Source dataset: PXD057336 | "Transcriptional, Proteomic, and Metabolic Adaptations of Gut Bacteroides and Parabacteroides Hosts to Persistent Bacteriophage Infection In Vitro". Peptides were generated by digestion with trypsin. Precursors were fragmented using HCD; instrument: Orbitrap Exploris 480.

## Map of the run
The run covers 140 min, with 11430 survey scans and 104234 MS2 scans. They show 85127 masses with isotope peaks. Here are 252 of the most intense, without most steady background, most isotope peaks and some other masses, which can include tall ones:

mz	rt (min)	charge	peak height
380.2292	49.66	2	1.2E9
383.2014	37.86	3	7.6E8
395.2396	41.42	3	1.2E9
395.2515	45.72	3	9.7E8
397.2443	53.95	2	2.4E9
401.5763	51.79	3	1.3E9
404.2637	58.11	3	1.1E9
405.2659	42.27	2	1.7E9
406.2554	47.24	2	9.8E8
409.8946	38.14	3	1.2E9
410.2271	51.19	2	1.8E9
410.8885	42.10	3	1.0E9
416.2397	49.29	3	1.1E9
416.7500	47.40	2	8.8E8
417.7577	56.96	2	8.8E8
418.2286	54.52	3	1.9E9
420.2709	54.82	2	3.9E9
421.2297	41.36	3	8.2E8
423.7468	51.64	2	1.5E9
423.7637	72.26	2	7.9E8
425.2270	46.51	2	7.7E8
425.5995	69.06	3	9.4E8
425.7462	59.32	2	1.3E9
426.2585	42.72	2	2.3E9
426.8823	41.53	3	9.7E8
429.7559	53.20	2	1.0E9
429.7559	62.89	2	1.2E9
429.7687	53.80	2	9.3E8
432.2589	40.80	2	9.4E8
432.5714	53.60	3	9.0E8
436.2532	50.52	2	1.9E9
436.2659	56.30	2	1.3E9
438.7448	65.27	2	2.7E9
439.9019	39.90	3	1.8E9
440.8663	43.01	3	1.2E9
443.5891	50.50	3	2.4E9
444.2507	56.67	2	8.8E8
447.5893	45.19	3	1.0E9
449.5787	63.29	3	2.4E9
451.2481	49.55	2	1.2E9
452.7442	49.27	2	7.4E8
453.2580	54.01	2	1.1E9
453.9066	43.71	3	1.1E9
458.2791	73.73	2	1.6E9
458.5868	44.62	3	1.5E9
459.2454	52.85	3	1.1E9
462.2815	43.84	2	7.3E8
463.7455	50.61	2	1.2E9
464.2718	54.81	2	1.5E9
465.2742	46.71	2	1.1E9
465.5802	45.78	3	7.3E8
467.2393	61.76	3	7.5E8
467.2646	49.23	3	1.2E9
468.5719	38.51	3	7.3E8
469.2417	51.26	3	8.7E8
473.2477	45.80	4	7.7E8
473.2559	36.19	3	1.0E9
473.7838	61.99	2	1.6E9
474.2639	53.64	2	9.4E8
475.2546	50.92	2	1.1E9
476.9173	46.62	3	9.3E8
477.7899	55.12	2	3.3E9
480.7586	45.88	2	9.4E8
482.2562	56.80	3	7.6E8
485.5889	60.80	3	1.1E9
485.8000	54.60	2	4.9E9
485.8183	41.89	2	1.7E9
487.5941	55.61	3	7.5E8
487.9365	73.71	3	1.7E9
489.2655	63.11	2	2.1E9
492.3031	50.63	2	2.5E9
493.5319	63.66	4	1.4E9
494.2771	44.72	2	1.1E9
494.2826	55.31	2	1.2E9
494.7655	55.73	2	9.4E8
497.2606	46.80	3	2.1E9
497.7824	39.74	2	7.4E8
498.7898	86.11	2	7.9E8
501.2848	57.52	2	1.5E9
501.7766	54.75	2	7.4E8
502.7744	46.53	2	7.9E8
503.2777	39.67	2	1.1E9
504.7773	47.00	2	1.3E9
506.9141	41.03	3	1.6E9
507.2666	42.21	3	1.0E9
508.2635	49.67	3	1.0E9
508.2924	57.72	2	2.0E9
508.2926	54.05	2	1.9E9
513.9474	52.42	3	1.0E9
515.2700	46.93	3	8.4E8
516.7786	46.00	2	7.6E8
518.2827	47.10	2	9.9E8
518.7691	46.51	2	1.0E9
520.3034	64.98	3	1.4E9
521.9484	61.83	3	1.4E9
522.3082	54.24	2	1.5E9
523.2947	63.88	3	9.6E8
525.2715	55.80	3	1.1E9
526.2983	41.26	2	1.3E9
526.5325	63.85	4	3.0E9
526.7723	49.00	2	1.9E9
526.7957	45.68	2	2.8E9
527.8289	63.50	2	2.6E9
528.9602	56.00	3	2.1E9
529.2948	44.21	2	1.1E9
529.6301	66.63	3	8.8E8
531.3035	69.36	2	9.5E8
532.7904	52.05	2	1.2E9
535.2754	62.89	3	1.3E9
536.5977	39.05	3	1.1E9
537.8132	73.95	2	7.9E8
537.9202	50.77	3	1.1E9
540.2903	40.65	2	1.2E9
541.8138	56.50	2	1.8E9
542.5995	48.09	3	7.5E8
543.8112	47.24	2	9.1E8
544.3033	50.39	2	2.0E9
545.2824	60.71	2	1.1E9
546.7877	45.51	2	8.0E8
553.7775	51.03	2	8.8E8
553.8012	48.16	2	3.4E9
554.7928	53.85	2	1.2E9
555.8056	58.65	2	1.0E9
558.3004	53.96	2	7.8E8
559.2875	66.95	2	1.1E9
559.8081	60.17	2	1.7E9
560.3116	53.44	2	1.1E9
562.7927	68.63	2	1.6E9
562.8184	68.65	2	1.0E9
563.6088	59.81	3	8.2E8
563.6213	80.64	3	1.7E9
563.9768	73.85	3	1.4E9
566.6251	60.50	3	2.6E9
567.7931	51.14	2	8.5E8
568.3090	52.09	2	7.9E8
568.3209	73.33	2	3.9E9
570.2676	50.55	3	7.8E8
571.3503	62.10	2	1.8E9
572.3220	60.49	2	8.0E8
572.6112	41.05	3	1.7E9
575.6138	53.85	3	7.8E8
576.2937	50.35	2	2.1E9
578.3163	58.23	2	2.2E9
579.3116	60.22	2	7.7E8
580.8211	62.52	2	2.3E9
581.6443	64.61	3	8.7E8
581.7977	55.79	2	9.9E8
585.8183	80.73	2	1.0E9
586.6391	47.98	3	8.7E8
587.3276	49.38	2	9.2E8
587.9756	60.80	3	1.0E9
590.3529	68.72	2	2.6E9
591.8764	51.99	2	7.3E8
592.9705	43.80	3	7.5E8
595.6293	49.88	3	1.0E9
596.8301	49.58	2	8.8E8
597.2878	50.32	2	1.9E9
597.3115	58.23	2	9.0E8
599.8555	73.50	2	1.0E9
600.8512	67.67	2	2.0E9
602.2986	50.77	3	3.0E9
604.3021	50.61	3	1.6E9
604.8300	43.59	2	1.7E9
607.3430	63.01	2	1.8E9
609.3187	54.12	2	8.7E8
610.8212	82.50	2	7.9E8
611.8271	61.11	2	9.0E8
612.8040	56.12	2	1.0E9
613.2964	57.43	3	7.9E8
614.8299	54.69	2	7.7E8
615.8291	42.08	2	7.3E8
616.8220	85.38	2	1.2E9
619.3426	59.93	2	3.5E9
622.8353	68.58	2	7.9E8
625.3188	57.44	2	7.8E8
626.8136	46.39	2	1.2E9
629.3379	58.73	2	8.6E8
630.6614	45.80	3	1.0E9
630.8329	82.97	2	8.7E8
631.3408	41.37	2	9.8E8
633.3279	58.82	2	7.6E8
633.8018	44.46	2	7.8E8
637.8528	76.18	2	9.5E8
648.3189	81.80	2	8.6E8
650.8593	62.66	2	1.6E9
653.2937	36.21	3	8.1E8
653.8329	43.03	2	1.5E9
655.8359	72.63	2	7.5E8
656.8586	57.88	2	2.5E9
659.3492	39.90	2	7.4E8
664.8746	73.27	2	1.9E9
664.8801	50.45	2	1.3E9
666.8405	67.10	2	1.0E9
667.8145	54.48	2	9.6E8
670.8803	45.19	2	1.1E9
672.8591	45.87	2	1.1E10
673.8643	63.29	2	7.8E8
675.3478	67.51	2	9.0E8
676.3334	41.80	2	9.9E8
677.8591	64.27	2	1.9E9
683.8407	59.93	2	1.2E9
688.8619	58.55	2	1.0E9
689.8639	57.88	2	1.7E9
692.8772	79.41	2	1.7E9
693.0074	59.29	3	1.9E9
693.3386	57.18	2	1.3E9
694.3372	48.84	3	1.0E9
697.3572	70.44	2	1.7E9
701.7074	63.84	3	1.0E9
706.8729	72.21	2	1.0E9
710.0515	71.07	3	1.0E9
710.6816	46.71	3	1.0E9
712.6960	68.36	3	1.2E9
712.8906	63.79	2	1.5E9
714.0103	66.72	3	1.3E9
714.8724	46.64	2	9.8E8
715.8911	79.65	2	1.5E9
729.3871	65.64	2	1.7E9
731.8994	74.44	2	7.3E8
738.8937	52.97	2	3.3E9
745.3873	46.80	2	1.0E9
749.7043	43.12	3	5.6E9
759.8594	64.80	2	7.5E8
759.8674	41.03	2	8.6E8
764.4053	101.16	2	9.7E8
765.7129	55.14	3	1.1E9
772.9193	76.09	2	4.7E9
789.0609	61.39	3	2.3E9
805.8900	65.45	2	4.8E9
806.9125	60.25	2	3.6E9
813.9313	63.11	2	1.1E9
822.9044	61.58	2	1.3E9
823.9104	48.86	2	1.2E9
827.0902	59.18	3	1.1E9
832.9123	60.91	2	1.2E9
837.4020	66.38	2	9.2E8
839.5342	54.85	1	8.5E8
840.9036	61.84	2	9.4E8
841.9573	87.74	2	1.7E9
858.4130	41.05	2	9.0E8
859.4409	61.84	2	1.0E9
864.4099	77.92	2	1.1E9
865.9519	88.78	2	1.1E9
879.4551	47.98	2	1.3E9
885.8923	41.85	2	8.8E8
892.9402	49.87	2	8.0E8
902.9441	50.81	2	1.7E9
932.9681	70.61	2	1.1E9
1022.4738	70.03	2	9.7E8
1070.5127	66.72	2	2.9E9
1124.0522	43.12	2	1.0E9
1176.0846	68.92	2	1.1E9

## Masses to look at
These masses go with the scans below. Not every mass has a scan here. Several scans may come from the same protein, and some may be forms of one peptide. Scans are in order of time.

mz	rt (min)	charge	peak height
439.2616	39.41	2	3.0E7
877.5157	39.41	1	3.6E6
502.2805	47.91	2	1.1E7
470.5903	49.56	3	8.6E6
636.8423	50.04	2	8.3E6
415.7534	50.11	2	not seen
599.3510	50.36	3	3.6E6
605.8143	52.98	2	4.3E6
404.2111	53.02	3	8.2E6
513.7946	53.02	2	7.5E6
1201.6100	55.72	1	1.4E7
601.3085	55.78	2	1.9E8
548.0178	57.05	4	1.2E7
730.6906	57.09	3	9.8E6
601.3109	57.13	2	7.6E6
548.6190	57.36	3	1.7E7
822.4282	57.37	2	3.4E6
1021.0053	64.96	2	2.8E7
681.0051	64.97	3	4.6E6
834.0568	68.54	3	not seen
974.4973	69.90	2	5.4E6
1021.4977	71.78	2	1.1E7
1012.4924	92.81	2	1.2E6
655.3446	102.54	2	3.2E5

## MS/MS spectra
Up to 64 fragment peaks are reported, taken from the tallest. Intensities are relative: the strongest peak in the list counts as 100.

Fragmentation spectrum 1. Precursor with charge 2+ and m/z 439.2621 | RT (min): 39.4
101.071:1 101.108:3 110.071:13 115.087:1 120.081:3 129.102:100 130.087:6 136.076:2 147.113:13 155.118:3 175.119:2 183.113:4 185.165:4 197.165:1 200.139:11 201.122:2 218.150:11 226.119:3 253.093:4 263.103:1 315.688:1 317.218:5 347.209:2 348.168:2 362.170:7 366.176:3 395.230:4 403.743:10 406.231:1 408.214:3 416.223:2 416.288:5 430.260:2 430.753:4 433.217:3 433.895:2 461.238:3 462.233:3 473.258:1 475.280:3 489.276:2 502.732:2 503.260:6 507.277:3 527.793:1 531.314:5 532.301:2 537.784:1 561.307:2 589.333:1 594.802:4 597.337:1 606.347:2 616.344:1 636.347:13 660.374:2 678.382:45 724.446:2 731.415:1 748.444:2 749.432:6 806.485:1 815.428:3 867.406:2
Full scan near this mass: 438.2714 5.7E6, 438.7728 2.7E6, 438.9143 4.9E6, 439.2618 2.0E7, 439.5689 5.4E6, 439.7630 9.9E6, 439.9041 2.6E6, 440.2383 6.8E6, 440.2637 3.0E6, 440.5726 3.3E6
Sequence: AKFDVVAK
Conf.: near certain, 99%
Source protein: SusE outer membrane protein domain-containing protein (DWX27_10565, A0A412P9G8, Bacteroides intestinalis)
Annotated peaks:
147.113  y1
218.150  y2
317.218  y3
416.288  y4
531.314  y5
678.382  y6
806.485  y7
403.743  y7²⁺
200.139  b2
347.209  b3
462.233  b4
561.307  b5
660.374  b6
731.415  b7
129.102  y1-H2O
130.087  y1-NH3
201.122  y2-NH3
395.230  y7-NH3²⁺
183.113  b2-NH3
430.260  precursor-H2O²⁺
430.753  precursor-NH3²⁺
362.170  internal-FDV
461.238  internal-FDVV
101.108  imm K
120.081  imm F
Looks chimeric with: LNKPSGIVTTSAK/3 at m/z 439.26, with y4 406.231, y5 507.277, b6 597.337, y6 606.347

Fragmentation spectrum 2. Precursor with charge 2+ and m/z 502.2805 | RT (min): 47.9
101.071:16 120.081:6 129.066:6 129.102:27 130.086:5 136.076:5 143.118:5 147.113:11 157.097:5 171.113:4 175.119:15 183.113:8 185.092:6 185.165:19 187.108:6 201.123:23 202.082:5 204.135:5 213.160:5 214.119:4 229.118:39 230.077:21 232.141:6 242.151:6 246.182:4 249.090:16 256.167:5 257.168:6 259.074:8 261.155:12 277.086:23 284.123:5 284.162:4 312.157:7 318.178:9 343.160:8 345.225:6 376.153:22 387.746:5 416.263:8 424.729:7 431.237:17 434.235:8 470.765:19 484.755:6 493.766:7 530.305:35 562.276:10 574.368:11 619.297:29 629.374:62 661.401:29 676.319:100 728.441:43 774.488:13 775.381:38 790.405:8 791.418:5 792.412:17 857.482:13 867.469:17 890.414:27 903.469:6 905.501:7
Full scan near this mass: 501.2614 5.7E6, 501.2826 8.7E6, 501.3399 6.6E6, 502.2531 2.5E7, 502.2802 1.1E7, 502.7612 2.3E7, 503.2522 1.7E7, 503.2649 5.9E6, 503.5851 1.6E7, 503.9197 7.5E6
Sequence: NDLSKKGNK
Conf.: very likely, 90%
Source protein: Sulfatase-like hydrolase/transferase (GA574_21845, A0A7J5QKW5, Bacteroides xylanisolvens)
Annotated peaks:
147.113  y1
261.155  y2
318.178  y3
574.368  y5
661.401  y6
774.488  y7
387.746  y7²⁺
230.077  b2
343.160  b3
129.102  y1-H2O
130.086  y1-NH3
202.082  a2
493.766  precursor-NH3²⁺
Looks chimeric with: M(+15.99)EVVNALGR/2 at m/z 502.76, with y1 175.119, y2 232.141, b2 277.086, y3 345.225, b3 376.153, y4 416.263, y5 530.305, y6 629.374, y7 728.441, y8 857.482

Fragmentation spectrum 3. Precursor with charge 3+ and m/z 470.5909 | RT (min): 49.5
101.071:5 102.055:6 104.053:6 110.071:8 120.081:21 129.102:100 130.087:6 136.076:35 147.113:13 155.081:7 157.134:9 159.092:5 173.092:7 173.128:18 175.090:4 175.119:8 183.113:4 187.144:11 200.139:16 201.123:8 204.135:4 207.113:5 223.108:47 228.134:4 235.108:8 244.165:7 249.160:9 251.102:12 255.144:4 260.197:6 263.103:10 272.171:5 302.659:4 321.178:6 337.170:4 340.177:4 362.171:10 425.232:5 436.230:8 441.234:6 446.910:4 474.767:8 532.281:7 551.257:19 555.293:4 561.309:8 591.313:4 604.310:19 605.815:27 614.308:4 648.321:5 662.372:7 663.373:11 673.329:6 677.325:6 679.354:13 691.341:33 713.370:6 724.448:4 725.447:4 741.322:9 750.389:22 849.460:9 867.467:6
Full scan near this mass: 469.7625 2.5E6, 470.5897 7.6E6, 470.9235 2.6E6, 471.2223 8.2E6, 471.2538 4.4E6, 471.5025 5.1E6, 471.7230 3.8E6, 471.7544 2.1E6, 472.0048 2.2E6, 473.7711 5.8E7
Compared with scan 1, the neutral mass is about 532.24 Da heavier. Shared peaks include that scan's b2 and b5. Shifted by that mass: that scan's y1 to 679.354 (y5 here), y2 to 750.389 (y6 here), y3 to 849.460 (y7 here).
Sequence: AKFDVVAKDFNR
Conf.: near certain, 99%
Source protein: SusE outer membrane protein domain-containing protein (DWX27_10565, A0A412P9G8, Bacteroides intestinalis)
Annotated peaks:
175.119  y1
436.230  y3
551.257  y4
679.354  y5
340.177  y5²⁺
750.389  y6
849.460  y7
425.232  y7²⁺
474.767  y8²⁺
532.281  y9²⁺
605.815  y10²⁺
446.910  y11³⁺
200.139  b2
561.309  b5
183.113  b2-NH3
223.108  b4-NH3²⁺
362.171  internal-FDV
120.081  imm F

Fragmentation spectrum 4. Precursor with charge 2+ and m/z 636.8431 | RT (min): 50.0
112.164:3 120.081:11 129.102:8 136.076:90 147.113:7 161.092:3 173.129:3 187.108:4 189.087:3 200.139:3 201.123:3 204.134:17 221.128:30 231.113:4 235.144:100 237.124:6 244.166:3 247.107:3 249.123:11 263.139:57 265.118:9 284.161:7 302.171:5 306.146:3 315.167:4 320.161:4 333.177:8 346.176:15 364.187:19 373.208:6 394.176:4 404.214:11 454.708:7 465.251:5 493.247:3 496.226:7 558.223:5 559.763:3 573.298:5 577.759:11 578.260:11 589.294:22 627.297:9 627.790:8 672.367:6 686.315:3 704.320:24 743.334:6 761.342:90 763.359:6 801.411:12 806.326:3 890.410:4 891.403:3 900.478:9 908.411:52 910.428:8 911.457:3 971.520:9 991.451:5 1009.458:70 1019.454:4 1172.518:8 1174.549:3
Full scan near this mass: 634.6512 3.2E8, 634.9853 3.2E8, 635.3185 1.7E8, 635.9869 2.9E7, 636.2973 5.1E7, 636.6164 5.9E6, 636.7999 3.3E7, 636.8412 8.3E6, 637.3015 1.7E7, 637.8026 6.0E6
Sequence: TSLAVEVTNNPK
Conf.: very likely, 90%
Source protein: Putative acetylornithine transaminase (HMPREF2531_01432, A0A139LPK0, Bacteroides intestinalis)
Annotated peaks:
147.113  y1
244.166  y2
573.298  y5
672.367  y6
801.411  y7
900.478  y8
971.520  y9
189.087  b2
302.171  b3
373.208  b4
129.102  y1-H2O
284.161  b3-H2O
161.092  a2

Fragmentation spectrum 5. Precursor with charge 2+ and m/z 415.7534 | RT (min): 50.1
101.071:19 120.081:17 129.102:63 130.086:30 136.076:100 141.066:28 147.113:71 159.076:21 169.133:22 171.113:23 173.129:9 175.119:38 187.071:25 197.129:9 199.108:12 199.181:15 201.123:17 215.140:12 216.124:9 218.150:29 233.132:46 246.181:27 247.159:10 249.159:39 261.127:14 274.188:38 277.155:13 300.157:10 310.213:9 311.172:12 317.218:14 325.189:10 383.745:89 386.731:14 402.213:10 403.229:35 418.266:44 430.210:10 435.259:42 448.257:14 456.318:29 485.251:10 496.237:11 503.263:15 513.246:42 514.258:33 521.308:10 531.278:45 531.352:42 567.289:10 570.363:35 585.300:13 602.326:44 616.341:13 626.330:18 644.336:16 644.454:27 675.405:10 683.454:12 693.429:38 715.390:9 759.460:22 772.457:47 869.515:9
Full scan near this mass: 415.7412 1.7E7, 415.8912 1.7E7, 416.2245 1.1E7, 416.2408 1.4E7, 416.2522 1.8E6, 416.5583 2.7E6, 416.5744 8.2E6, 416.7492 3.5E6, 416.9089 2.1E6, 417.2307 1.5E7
Sequence: ADIITVAK
Conf.: near certain, 98%
Source protein: Putative acetylornithine transaminase (HMPREF2531_01432, A0A139LPK0, Bacteroides intestinalis)
Annotated peaks:
147.113  y1
218.150  y2
317.218  y3
418.266  y4
531.352  y5
759.460  y7
187.071  b2
300.157  b3
129.102  y1-H2O
130.086  y1-NH3
201.123  y2-NH3
159.076  a2

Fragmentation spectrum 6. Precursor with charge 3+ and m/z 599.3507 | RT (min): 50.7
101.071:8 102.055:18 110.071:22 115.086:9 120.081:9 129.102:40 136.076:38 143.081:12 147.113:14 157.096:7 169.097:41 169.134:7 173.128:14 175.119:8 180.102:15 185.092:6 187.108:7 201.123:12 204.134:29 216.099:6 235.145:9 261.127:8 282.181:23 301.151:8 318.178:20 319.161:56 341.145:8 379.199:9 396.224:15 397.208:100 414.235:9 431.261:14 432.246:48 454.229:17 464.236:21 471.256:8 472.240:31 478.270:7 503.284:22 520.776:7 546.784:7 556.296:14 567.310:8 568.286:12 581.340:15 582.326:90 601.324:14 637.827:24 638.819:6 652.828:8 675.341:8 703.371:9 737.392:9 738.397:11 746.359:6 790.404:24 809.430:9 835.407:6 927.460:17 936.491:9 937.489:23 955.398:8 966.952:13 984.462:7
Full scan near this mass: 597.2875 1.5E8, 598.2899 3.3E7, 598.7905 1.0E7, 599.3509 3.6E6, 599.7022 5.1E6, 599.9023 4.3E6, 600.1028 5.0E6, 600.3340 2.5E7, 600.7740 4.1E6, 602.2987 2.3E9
Sequence: no peptide assigned

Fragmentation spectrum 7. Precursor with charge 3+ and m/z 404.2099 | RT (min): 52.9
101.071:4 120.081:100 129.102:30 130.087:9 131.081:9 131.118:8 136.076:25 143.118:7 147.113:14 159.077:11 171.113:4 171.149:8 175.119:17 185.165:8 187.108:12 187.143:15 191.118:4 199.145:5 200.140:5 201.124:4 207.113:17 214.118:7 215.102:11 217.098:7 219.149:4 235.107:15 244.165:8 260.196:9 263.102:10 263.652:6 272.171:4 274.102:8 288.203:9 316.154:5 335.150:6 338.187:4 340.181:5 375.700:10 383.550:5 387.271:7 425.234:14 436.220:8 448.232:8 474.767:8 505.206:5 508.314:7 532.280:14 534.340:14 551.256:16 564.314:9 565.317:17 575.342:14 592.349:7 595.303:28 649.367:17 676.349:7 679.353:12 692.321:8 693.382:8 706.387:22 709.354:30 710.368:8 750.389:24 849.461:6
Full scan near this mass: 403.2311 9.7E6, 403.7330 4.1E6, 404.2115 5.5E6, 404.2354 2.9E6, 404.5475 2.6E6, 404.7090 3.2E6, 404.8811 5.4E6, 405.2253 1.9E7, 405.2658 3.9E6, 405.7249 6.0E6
Relative to scan 3, this peptide measures about 199.14 Da lighter. Shared peaks include scan 3's y1, y4, y5, y5²⁺, y6, y7, y7²⁺ and y8²⁺.
Sequence: FDVVAKDFNR
Conf.: very likely, 90%
Source protein: SusE outer membrane protein domain-containing protein (DWX27_10565, A0A412P9G8, Bacteroides intestinalis)
Annotated peaks:
175.119  y1
551.256  y4
679.353  y5
340.181  y5²⁺
750.389  y6
375.700  y6²⁺
849.461  y7
425.234  y7²⁺
474.767  y8²⁺
263.102  b2
532.280  b5
235.107  a2
120.081  imm F

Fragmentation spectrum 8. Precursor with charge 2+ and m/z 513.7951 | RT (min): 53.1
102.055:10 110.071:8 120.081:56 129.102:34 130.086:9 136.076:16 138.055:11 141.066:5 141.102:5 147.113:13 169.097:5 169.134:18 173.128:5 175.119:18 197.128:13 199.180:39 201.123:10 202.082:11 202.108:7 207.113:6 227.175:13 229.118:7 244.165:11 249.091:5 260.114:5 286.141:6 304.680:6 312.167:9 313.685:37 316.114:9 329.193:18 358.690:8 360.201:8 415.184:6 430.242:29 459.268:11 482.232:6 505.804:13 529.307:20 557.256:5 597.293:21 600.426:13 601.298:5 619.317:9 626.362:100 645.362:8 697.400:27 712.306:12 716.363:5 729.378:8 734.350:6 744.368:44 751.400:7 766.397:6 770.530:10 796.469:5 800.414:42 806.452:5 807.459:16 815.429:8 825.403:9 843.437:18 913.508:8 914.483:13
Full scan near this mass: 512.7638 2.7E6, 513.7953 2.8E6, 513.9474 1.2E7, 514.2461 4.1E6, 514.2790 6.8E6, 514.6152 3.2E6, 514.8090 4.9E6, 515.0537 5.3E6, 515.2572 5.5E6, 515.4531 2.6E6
Sequence: LLAEENLPK
Conf.: likely, 80%
Other candidates: another sequence or form, long shot, 20%
Source protein: Uncharacterized protein (EAJ06_08625, A0A4Q5HH19, Bacteroides intestinalis), if the peptide is right
Annotated peaks:
147.113  y1
244.165  y2
729.378  y6
800.414  y7
227.175  b2
129.102  y1-H2O
130.086  y1-NH3
766.397  b7-NH3
199.180  a2
102.055  imm E
Looks chimeric with: GKGAPEGFVAPVTPGR/3 at m/z 513.95, with y1 175.119, y3 329.193, y4 430.242, y5 529.307, y6 626.362, y7 697.400, b8 744.368, y8 796.469, b9 843.437

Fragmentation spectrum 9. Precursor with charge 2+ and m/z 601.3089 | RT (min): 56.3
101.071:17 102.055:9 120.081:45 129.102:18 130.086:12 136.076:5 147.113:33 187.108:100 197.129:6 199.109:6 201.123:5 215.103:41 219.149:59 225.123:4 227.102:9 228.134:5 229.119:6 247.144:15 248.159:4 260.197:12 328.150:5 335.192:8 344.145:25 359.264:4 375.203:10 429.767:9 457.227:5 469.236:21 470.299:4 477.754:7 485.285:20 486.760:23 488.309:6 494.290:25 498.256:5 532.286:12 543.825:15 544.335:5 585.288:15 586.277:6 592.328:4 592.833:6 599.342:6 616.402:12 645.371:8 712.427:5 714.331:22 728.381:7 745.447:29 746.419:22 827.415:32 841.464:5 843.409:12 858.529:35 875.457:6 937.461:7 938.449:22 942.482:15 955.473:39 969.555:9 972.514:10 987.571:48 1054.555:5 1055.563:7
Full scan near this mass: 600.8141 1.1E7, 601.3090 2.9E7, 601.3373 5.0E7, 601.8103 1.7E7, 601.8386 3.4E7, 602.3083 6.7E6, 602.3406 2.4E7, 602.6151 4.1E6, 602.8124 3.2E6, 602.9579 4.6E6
Sequence: FVQLESYSTK
Conf.: near certain, 99%
Source protein: SusE outer membrane protein domain-containing protein (DWX27_10565, A0A412P9G8, Bacteroides intestinalis)
Annotated peaks:
147.113  y1
248.159  y2
335.192  y3
498.256  y4
585.288  y5
714.331  y6
827.415  y7
955.473  y8
247.144  b2
375.203  b3
129.102  y1-H2O
130.086  y1-NH3
937.461  y8-H2O
938.449  y8-NH3
469.236  y8-H2O²⁺
219.149  a2
101.071  imm Q
102.055  imm E
120.081  imm F
136.076  imm Y
Looks chimeric with: DVELEKEVLK/2 at m/z 601.34, with b2 215.103, y2 260.197, b3 344.145, y3 359.264, b4 457.227, y4 488.309, y5 616.402, y6 745.447, b7 843.409, y7 858.529, b8 942.482, y8 987.571, b9 1055.563

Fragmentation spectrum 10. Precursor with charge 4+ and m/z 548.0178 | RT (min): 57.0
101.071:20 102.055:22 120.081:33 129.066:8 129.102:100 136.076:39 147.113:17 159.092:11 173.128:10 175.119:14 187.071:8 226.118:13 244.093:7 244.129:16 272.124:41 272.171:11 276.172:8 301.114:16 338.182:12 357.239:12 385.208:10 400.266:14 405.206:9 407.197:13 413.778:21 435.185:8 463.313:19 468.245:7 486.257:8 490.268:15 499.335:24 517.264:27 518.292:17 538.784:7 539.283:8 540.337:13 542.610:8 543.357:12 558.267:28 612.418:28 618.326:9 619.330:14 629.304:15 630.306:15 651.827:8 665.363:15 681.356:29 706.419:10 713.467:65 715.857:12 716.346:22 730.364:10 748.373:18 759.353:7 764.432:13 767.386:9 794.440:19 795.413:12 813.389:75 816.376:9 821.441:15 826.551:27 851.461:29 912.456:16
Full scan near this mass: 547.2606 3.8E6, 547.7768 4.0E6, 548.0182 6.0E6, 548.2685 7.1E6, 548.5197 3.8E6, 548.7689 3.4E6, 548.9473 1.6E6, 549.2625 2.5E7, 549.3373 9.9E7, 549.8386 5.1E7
Sequence: LKDDTGEGADFKVPSAGYYR
Conf.: near certain, 99%
Source protein: SusE outer membrane protein domain-containing protein (DWX27_10565, A0A412P9G8, Bacteroides intestinalis)
Annotated peaks:
175.119  y1
338.182  y2
558.267  y4
629.304  y5
813.389  y7
407.197  y7²⁺
912.456  y8
651.827  y11²⁺
715.857  y13²⁺
630.306  b6
759.353  b7
816.376  b8
244.093  internal-GEG
490.268  internal-DFKV
102.055  imm E
120.081  imm F
136.076  imm Y

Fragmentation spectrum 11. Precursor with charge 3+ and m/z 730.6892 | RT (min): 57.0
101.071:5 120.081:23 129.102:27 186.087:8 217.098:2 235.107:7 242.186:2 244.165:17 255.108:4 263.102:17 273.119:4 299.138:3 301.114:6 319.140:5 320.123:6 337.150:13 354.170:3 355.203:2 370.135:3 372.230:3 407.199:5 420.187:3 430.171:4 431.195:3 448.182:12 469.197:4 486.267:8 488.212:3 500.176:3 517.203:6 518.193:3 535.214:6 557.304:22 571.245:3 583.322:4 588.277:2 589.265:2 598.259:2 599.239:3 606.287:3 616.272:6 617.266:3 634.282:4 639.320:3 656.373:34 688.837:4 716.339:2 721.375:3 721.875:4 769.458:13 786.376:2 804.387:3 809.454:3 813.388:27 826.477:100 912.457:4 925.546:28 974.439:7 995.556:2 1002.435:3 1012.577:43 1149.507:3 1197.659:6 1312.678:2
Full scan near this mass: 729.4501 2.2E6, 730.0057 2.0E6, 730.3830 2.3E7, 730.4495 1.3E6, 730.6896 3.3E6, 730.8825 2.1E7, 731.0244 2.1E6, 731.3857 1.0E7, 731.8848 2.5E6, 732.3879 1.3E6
Sequence: LKDDTGEGADFKVPSAGYYR with an M+1 precursor
Conf.: very likely, 90%
Source protein: SusE outer membrane protein domain-containing protein (DWX27_10565, A0A412P9G8, Bacteroides intestinalis)
Annotated peaks:
716.339  y6
813.388  y7
407.199  y7²⁺
912.457  y8
974.439  y18²⁺
242.186  b2
1002.435  b10
1149.507  b11
688.837  b13²⁺
120.081  imm F

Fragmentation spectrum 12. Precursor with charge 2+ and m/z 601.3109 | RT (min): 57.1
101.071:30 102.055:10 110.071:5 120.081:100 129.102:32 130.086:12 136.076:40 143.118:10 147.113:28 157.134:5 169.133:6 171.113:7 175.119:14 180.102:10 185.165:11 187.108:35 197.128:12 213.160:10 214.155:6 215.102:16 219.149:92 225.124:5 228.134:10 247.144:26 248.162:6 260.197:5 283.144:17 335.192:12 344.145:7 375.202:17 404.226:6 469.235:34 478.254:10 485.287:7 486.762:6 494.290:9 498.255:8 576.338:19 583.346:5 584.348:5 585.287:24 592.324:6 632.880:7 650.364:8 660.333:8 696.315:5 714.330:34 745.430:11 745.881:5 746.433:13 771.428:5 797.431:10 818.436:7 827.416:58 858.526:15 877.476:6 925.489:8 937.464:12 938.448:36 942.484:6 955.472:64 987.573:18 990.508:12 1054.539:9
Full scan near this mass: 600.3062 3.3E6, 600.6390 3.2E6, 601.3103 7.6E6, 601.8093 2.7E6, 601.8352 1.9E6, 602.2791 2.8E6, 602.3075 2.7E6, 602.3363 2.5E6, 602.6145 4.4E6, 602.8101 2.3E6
Same precursor as scan 9. Recurring here: scan 9's y1, y2, y3, y4, y5, y6, y7 and y8.
Sequence: FVQLESYSTK
Conf.: near certain, 99%
Source protein: SusE outer membrane protein domain-containing protein (DWX27_10565, A0A412P9G8, Bacteroides intestinalis)
Annotated peaks:
147.113  y1
248.162  y2
335.192  y3
498.255  y4
585.287  y5
714.330  y6
827.416  y7
955.472  y8
1054.539  y9
247.144  b2
375.202  b3
129.102  y1-H2O
130.086  y1-NH3
696.315  y6-H2O
937.464  y8-H2O
938.448  y8-NH3
469.235  y8-H2O²⁺
219.149  a2
228.134  internal-VQ
101.071  imm Q
102.055  imm E
120.081  imm F
136.076  imm Y

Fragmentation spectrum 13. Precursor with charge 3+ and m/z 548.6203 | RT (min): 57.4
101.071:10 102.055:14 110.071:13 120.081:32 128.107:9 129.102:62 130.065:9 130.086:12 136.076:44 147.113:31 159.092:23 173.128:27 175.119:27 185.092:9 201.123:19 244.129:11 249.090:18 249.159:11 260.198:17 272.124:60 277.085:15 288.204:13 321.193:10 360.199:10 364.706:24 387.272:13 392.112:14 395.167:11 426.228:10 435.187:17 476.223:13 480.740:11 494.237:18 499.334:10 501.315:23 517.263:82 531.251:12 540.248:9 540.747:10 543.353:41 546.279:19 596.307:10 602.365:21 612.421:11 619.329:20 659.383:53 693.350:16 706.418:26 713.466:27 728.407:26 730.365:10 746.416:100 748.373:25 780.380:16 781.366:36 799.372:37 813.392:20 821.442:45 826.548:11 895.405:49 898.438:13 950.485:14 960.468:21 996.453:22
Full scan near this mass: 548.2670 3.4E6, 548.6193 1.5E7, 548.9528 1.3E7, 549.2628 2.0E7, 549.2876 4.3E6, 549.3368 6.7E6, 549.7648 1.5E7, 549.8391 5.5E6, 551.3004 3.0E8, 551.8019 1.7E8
Sequence: EQHVFTGVSGTNVLR
Conf.: near certain, 99%
Source protein: Putative acetylornithine transaminase (HMPREF2531_01432, A0A139LPK0, Bacteroides intestinalis)
Annotated peaks:
175.119  y1
288.204  y2
387.272  y3
501.315  y4
602.365  y5
659.383  y6
746.416  y7
395.167  b3
494.237  b4
799.372  b7
898.438  b8
321.193  y6-H2O²⁺
728.407  y7-H2O
364.706  y7-H2O²⁺
476.223  b4-H2O
781.366  b7-H2O
102.055  a1
244.129  internal-GVS
101.071  imm Q
110.071  imm H
120.081  imm F
Looks chimeric with: M(+15.99)EDYPSVLK/2 at m/z 549.26, with y1 147.113, y2 260.198, b2 277.085, b3 392.112, y5 543.353, y6 706.418, y7 821.442, y8 950.485

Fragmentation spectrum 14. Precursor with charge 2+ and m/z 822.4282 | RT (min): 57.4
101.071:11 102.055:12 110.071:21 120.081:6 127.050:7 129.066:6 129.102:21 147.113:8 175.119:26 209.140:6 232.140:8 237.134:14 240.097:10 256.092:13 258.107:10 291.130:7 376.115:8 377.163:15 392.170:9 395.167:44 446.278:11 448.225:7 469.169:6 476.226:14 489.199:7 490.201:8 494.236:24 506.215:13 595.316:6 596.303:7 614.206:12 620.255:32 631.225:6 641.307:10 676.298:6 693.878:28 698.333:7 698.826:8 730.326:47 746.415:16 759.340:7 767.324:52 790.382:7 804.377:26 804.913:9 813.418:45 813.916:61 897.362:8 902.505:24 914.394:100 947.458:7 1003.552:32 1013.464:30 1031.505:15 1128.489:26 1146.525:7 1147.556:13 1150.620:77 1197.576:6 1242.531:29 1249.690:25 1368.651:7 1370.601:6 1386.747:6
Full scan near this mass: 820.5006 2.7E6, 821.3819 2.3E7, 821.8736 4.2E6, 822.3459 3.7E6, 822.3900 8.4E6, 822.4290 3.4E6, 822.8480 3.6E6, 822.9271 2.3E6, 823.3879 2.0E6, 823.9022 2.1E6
The same neutral mass as scan 13, in a different charge state and at about the same time. Shared peaks include scan 13's b3, b4, y1 and y7.
Sequence: EQHVFTGVSGTNVLR
Conf.: near certain, 99%
Source protein: Putative acetylornithine transaminase (HMPREF2531_01432, A0A139LPK0, Bacteroides intestinalis)
Annotated peaks:
175.119  y1
746.415  y7
902.505  y9
1003.552  y10
1150.620  y11
1249.690  y12
1386.747  y13
693.878  y13²⁺
258.107  b2
395.167  b3
494.236  b4
641.307  b5
240.097  b2-H2O
476.226  b4-H2O
102.055  a1
813.418  precursor-H2O²⁺
813.916  precursor-NH3²⁺
209.140  internal-HV-CO
237.134  internal-HV
101.071  imm Q
110.071  imm H
120.081  imm F
Looks chimeric with: GSEQNDVFFNNC(+57.02)GR/2 at m/z 822.35, with y2 232.140, y3 392.170, y4 506.215, y5 620.255, y6 767.324, y7 914.394, y8 1013.464, y9 1128.489, y10 1242.531

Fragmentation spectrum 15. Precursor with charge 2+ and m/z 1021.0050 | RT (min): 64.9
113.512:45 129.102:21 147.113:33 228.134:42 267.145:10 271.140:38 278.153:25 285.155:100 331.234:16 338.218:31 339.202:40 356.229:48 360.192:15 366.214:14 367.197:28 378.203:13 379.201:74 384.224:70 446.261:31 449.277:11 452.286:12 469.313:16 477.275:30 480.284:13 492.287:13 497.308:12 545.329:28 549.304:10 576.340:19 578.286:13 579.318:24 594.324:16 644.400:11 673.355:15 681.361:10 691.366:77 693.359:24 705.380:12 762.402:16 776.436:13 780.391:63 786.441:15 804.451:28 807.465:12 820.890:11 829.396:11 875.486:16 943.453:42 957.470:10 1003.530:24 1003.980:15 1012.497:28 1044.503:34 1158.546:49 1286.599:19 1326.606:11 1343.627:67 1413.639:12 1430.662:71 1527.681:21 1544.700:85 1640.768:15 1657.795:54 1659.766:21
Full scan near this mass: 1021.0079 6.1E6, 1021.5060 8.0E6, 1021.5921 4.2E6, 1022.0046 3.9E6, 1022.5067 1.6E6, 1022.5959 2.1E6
Sequence: LNGVLNSGQNTYSNSITMK
Conf.: near certain, 98%
Source protein: SusE outer membrane protein domain-containing protein (DWX27_10565, A0A412P9G8, Bacteroides intestinalis)
Annotated peaks:
147.113  y1
278.153  y2
379.201  y3
492.287  y4
579.318  y5
693.359  y6
780.391  y7
943.453  y8
1044.503  y9
1158.546  y10
1286.599  y11
1343.627  y12
1430.662  y13
1544.700  y14
1657.795  y15
829.396  y15²⁺
228.134  b2
285.155  b3
384.224  b4
497.308  b5
129.102  y1-H2O
1326.606  y12-NH3
1413.639  y13-NH3
1527.681  y14-NH3
1640.768  y15-NH3
820.890  y15-NH3²⁺
267.145  b3-H2O
366.214  b4-H2O
367.197  b4-NH3
480.284  b5-NH3
594.324  b6-NH3
681.361  b7-NH3
356.229  a4
469.313  a5
1012.497  precursor-NH3²⁺
271.140  internal-NGV

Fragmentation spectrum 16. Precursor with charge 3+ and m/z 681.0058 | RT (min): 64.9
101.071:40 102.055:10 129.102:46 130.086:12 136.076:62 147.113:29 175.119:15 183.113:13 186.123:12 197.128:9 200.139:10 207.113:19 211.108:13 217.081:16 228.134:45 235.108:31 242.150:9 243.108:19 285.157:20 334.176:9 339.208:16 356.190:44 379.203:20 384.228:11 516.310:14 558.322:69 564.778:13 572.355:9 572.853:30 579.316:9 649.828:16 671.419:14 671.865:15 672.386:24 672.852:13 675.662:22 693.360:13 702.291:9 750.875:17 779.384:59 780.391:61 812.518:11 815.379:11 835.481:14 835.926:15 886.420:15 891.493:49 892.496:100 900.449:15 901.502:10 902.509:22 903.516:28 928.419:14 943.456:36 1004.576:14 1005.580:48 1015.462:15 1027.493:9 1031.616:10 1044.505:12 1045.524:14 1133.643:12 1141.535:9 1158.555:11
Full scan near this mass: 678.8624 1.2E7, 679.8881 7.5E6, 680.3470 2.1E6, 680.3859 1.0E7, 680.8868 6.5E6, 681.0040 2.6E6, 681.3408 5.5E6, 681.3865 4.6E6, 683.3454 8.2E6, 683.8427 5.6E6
The same neutral mass as scan 15, in a different charge state and at about the same time. Shared peaks include scan 15's y1, y3, y5, y6, y7, y8, y9 and y10.
Sequence: LNGVLNSGQNTYSNSITMK
Conf.: near certain, 99%
Source protein: SusE outer membrane protein domain-containing protein (DWX27_10565, A0A412P9G8, Bacteroides intestinalis)
Annotated peaks:
147.113  y1
379.203  y3
579.316  y5
693.360  y6
780.391  y7
943.456  y8
1044.505  y9
1158.555  y10
228.134  b2
285.157  b3
384.228  b4
129.102  y1-H2O
130.086  y1-NH3
211.108  b2-NH3
200.139  a2
101.071  imm Q
136.076  imm Y

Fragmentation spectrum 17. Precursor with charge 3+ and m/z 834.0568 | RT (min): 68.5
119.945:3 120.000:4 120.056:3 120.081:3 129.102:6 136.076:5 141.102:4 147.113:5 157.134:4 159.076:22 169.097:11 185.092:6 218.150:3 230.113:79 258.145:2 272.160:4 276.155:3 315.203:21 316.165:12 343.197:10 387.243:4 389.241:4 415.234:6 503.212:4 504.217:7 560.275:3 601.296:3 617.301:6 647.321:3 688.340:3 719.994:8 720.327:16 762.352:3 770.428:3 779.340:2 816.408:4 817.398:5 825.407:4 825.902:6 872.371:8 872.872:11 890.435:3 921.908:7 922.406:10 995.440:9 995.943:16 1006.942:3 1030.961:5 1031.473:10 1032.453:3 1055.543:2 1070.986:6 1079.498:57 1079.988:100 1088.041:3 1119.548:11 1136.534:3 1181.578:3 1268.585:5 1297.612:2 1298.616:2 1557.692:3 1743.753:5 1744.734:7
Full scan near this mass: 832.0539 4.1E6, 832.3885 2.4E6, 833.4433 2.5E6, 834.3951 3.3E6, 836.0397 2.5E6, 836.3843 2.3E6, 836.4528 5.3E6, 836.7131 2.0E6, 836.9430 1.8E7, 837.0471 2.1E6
Sequence: TGAIPAFVGEC(+57.02)ESYQKDEELEK
Conf.: near certain, 99%
Source protein: Uncharacterized protein (EAJ06_08625, A0A4Q5HH19, Bacteroides intestinalis)
Annotated peaks:
147.113  y1
276.155  y2
389.241  y3
647.321  y5
762.352  y6
1181.578  y9
1557.692  y12
779.340  y12²⁺
1743.753  y14
872.371  y14²⁺
921.908  y15²⁺
995.440  y16²⁺
1030.961  y17²⁺
1079.498  y18²⁺
159.076  b2
230.113  b3
343.197  b4
129.102  y1-H2O
258.145  y2-H2O
315.203  a4
141.102  internal-PA-CO
169.097  internal-PA
316.165  internal-PAF
415.234  internal-PAFV
601.296  internal-PAFVGE
120.081  imm F
136.076  imm Y
872.872  y14²⁺ M+1
922.406  y15²⁺ M+1
995.943  y16²⁺ M+1

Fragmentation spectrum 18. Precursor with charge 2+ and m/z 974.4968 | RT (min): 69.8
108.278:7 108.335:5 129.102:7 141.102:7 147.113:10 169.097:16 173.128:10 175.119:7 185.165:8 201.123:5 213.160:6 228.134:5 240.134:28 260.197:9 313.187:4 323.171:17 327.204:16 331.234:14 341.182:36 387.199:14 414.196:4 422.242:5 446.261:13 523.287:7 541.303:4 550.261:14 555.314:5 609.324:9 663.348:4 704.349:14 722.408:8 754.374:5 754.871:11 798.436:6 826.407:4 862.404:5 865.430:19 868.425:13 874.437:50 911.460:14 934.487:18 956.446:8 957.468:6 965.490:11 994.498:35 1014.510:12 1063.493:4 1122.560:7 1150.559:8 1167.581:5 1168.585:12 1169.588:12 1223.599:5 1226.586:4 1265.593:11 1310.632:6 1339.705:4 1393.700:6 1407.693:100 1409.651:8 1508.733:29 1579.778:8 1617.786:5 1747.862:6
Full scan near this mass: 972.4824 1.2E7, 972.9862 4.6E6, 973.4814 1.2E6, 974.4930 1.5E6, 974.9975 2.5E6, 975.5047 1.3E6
Sequence: SIPAATPSTQPAYIYPDR
Conf.: near certain, 99%
Source protein: RagB/SusD family nutrient uptake outer membrane protein (DWX27_10960, A0AAQ0LST6, Bacteroides intestinalis)
Annotated peaks:
175.119  y1
387.199  y3
550.261  y4
663.348  y5
826.407  y6
994.498  y8
1223.599  y10
1310.632  y11
1407.693  y12
704.349  y12²⁺
1508.733  y13
754.871  y13²⁺
1579.778  y14
1747.862  y16
874.437  y16²⁺
201.123  b2
541.303  b6
1122.560  b12
865.430  y16-H2O²⁺
422.242  b5-H2O
523.287  b6-H2O
173.128  a2
965.490  precursor-H2O²⁺
141.102  internal-PA-CO
169.097  internal-PA
240.134  internal-PAA
341.182  internal-PAAT
414.196  internal-PSTQ

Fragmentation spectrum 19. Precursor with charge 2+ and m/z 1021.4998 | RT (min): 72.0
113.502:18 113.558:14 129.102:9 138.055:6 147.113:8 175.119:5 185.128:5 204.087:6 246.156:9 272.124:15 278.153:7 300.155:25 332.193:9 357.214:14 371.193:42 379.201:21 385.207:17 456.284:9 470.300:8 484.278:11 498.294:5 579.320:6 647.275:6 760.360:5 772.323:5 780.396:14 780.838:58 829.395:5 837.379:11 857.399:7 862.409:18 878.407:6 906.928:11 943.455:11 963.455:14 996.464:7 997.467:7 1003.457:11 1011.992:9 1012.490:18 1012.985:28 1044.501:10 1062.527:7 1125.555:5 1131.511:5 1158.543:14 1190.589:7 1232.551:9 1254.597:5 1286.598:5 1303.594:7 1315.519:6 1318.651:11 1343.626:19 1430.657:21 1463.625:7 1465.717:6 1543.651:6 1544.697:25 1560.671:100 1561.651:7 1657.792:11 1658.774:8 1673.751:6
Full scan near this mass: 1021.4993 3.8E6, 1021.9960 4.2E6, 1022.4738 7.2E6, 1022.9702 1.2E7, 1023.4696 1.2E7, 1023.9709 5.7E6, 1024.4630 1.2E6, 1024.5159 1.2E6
Against scan 16, this peptide measures about 0.99 Da heavier. The peaks in common include that scan's y1, y3, y5, y7, y8, y9 and y10. Moved by the same mass: scan 16's b4 to 385.207.
Sequence: LN(+0.98)GVLNSGQNTYSNSITMK
Conf.: very likely, 95%
Source protein: SusE outer membrane protein domain-containing protein (DWX27_10565, A0A412P9G8, Bacteroides intestinalis)
Annotated peaks:
147.113  y1
278.153  y2
379.201  y3
579.320  y5
780.396  y7
943.455  y8
1044.501  y9
1158.543  y10
1286.598  y11
1343.626  y12
1430.657  y13
1544.697  y14
1657.792  y15
829.395  y15²⁺
385.207  b4
498.294  b5
129.102  y1-H2O
357.214  a4
470.300  a5
1012.490  precursor-H2O²⁺
1012.985  precursor-NH3²⁺
272.124  internal-N(+0.98)GV

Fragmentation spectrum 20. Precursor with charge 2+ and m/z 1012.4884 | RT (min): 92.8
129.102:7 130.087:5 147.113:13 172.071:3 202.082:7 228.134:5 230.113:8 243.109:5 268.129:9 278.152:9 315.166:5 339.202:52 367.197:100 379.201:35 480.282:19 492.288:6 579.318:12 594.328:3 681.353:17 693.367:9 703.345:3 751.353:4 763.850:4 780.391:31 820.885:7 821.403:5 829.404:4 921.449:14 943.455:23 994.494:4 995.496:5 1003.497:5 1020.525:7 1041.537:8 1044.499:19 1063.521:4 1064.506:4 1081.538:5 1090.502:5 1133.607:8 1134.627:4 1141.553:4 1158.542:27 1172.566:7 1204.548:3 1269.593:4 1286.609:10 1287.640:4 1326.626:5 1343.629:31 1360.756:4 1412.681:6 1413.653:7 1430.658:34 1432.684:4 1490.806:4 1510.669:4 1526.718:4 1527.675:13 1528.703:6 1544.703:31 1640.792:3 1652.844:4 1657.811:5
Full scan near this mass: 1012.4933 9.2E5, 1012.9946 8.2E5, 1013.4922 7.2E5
Sequence: LN(-17.03)GVLNSGQNTYSNSITMK
Conf.: toss-up, 45%
Other candidates: another sequence or form, toss-up, 55%
Source protein: SusE outer membrane protein domain-containing protein (DWX27_10565, A0A412P9G8, Bacteroides intestinalis), if the peptide is right
Annotated peaks:
147.113  y1
278.152  y2
379.201  y3
492.288  y4
579.318  y5
693.367  y6
780.391  y7
943.455  y8
1044.499  y9
1158.542  y10
1286.609  y11
1343.629  y12
1430.658  y13
1544.703  y14
829.404  y15²⁺
268.129  b3
367.197  b4
480.282  b5
594.328  b6
681.353  b7
1081.538  b11
129.102  y1-H2O
130.087  y1-NH3
1269.593  y11-NH3
1527.675  y14-NH3
763.850  y14-H2O²⁺
820.885  y15-NH3²⁺
1063.521  b11-H2O
1064.506  b11-NH3
339.202  a4
1003.497  precursor-H2O²⁺
202.082  internal-NS
228.134  internal-LN
243.109  internal-QN
315.166  internal-LNS

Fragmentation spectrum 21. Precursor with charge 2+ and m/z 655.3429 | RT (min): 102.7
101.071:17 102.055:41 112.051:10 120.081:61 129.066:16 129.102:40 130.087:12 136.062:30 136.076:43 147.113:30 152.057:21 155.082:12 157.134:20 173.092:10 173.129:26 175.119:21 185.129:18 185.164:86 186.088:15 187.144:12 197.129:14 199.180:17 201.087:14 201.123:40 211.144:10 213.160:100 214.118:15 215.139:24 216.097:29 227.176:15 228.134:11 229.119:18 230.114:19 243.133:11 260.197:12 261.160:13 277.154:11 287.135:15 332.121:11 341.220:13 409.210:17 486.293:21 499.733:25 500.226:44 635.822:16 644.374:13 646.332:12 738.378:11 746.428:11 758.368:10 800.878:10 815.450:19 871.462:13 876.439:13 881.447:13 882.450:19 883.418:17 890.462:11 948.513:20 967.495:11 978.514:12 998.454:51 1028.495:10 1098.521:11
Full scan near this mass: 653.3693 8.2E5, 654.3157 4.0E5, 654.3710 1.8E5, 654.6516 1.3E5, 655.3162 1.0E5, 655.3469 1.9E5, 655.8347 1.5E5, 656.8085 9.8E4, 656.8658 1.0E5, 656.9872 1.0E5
Sequence: unassigned

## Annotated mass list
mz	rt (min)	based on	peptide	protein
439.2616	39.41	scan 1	AKFDVVAK	SusE outer membrane protein domain-containing protein (A0A412P9G8)
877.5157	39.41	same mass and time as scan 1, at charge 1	AKFDVVAK	SusE outer membrane protein domain-containing protein (A0A412P9G8)
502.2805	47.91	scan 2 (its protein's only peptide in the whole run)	NDLSKKGNK	Sulfatase-like hydrolase/transferase (A0A7J5QKW5) (rests on one peptide)
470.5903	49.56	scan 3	AKFDVVAKDFNR	SusE outer membrane protein domain-containing protein (A0A412P9G8)
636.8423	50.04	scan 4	TSLAVEVTNNPK	Putative acetylornithine transaminase (A0A139LPK0)
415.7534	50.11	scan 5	ADIITVAK	Putative acetylornithine transaminase (A0A139LPK0)
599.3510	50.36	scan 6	no label	-
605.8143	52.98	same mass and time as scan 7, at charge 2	FDVVAKDFNR	SusE outer membrane protein domain-containing protein (A0A412P9G8)
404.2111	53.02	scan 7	FDVVAKDFNR	SusE outer membrane protein domain-containing protein (A0A412P9G8)
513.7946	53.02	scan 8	LLAEENLPK (uncertain)	Uncharacterized protein (A0A4Q5HH19), if the peptide is right
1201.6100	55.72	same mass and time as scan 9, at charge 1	FVQLESYSTK	SusE outer membrane protein domain-containing protein (A0A412P9G8)
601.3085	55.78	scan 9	FVQLESYSTK	SusE outer membrane protein domain-containing protein (A0A412P9G8)
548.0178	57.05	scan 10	LKDDTGEGADFKVPSAGYYR	SusE outer membrane protein domain-containing protein (A0A412P9G8)
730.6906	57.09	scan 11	LKDDTGEGADFKVPSAGYYR with an M+1 precursor	SusE outer membrane protein domain-containing protein (A0A412P9G8)
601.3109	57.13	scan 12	FVQLESYSTK	SusE outer membrane protein domain-containing protein (A0A412P9G8)
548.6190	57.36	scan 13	EQHVFTGVSGTNVLR	Putative acetylornithine transaminase (A0A139LPK0)
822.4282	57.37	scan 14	EQHVFTGVSGTNVLR	Putative acetylornithine transaminase (A0A139LPK0)
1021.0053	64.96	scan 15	LNGVLNSGQNTYSNSITMK	SusE outer membrane protein domain-containing protein (A0A412P9G8)
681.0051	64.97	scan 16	LNGVLNSGQNTYSNSITMK	SusE outer membrane protein domain-containing protein (A0A412P9G8)
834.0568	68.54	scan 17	TGAIPAFVGEC(+57.02)ESYQKDEELEK	Uncharacterized protein (A0A4Q5HH19)
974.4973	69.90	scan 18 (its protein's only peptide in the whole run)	SIPAATPSTQPAYIYPDR	RagB/SusD family nutrient uptake outer membrane protein (A0AAQ0LST6) (rests on one peptide)
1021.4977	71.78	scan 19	LN(+0.98)GVLNSGQNTYSNSITMK	SusE outer membrane protein domain-containing protein (A0A412P9G8)
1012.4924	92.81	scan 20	LN(-17.03)GVLNSGQNTYSNSITMK (only a guess)	SusE outer membrane protein domain-containing protein (A0A412P9G8), if the peptide is right
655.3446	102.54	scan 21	no label	-

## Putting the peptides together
- Scans 1, 3, 7, 9, 10, 11, 12, 15, 16 and 19: 6 peptides of SusE outer membrane protein domain-containing protein (DWX27_10565, A0A412P9G8, Bacteroides intestinalis). These scans cover residues 100-121, 145-163 and 256-275 of its 394 residues. Scan 20 may belong here too.
- Scans 4, 5, 13 and 14: 3 peptides of Putative acetylornithine transaminase (HMPREF2531_01432, A0A139LPK0, Bacteroides intestinalis). These scans cover residues 127-138, 230-237 and 336-350 of its 374 residues.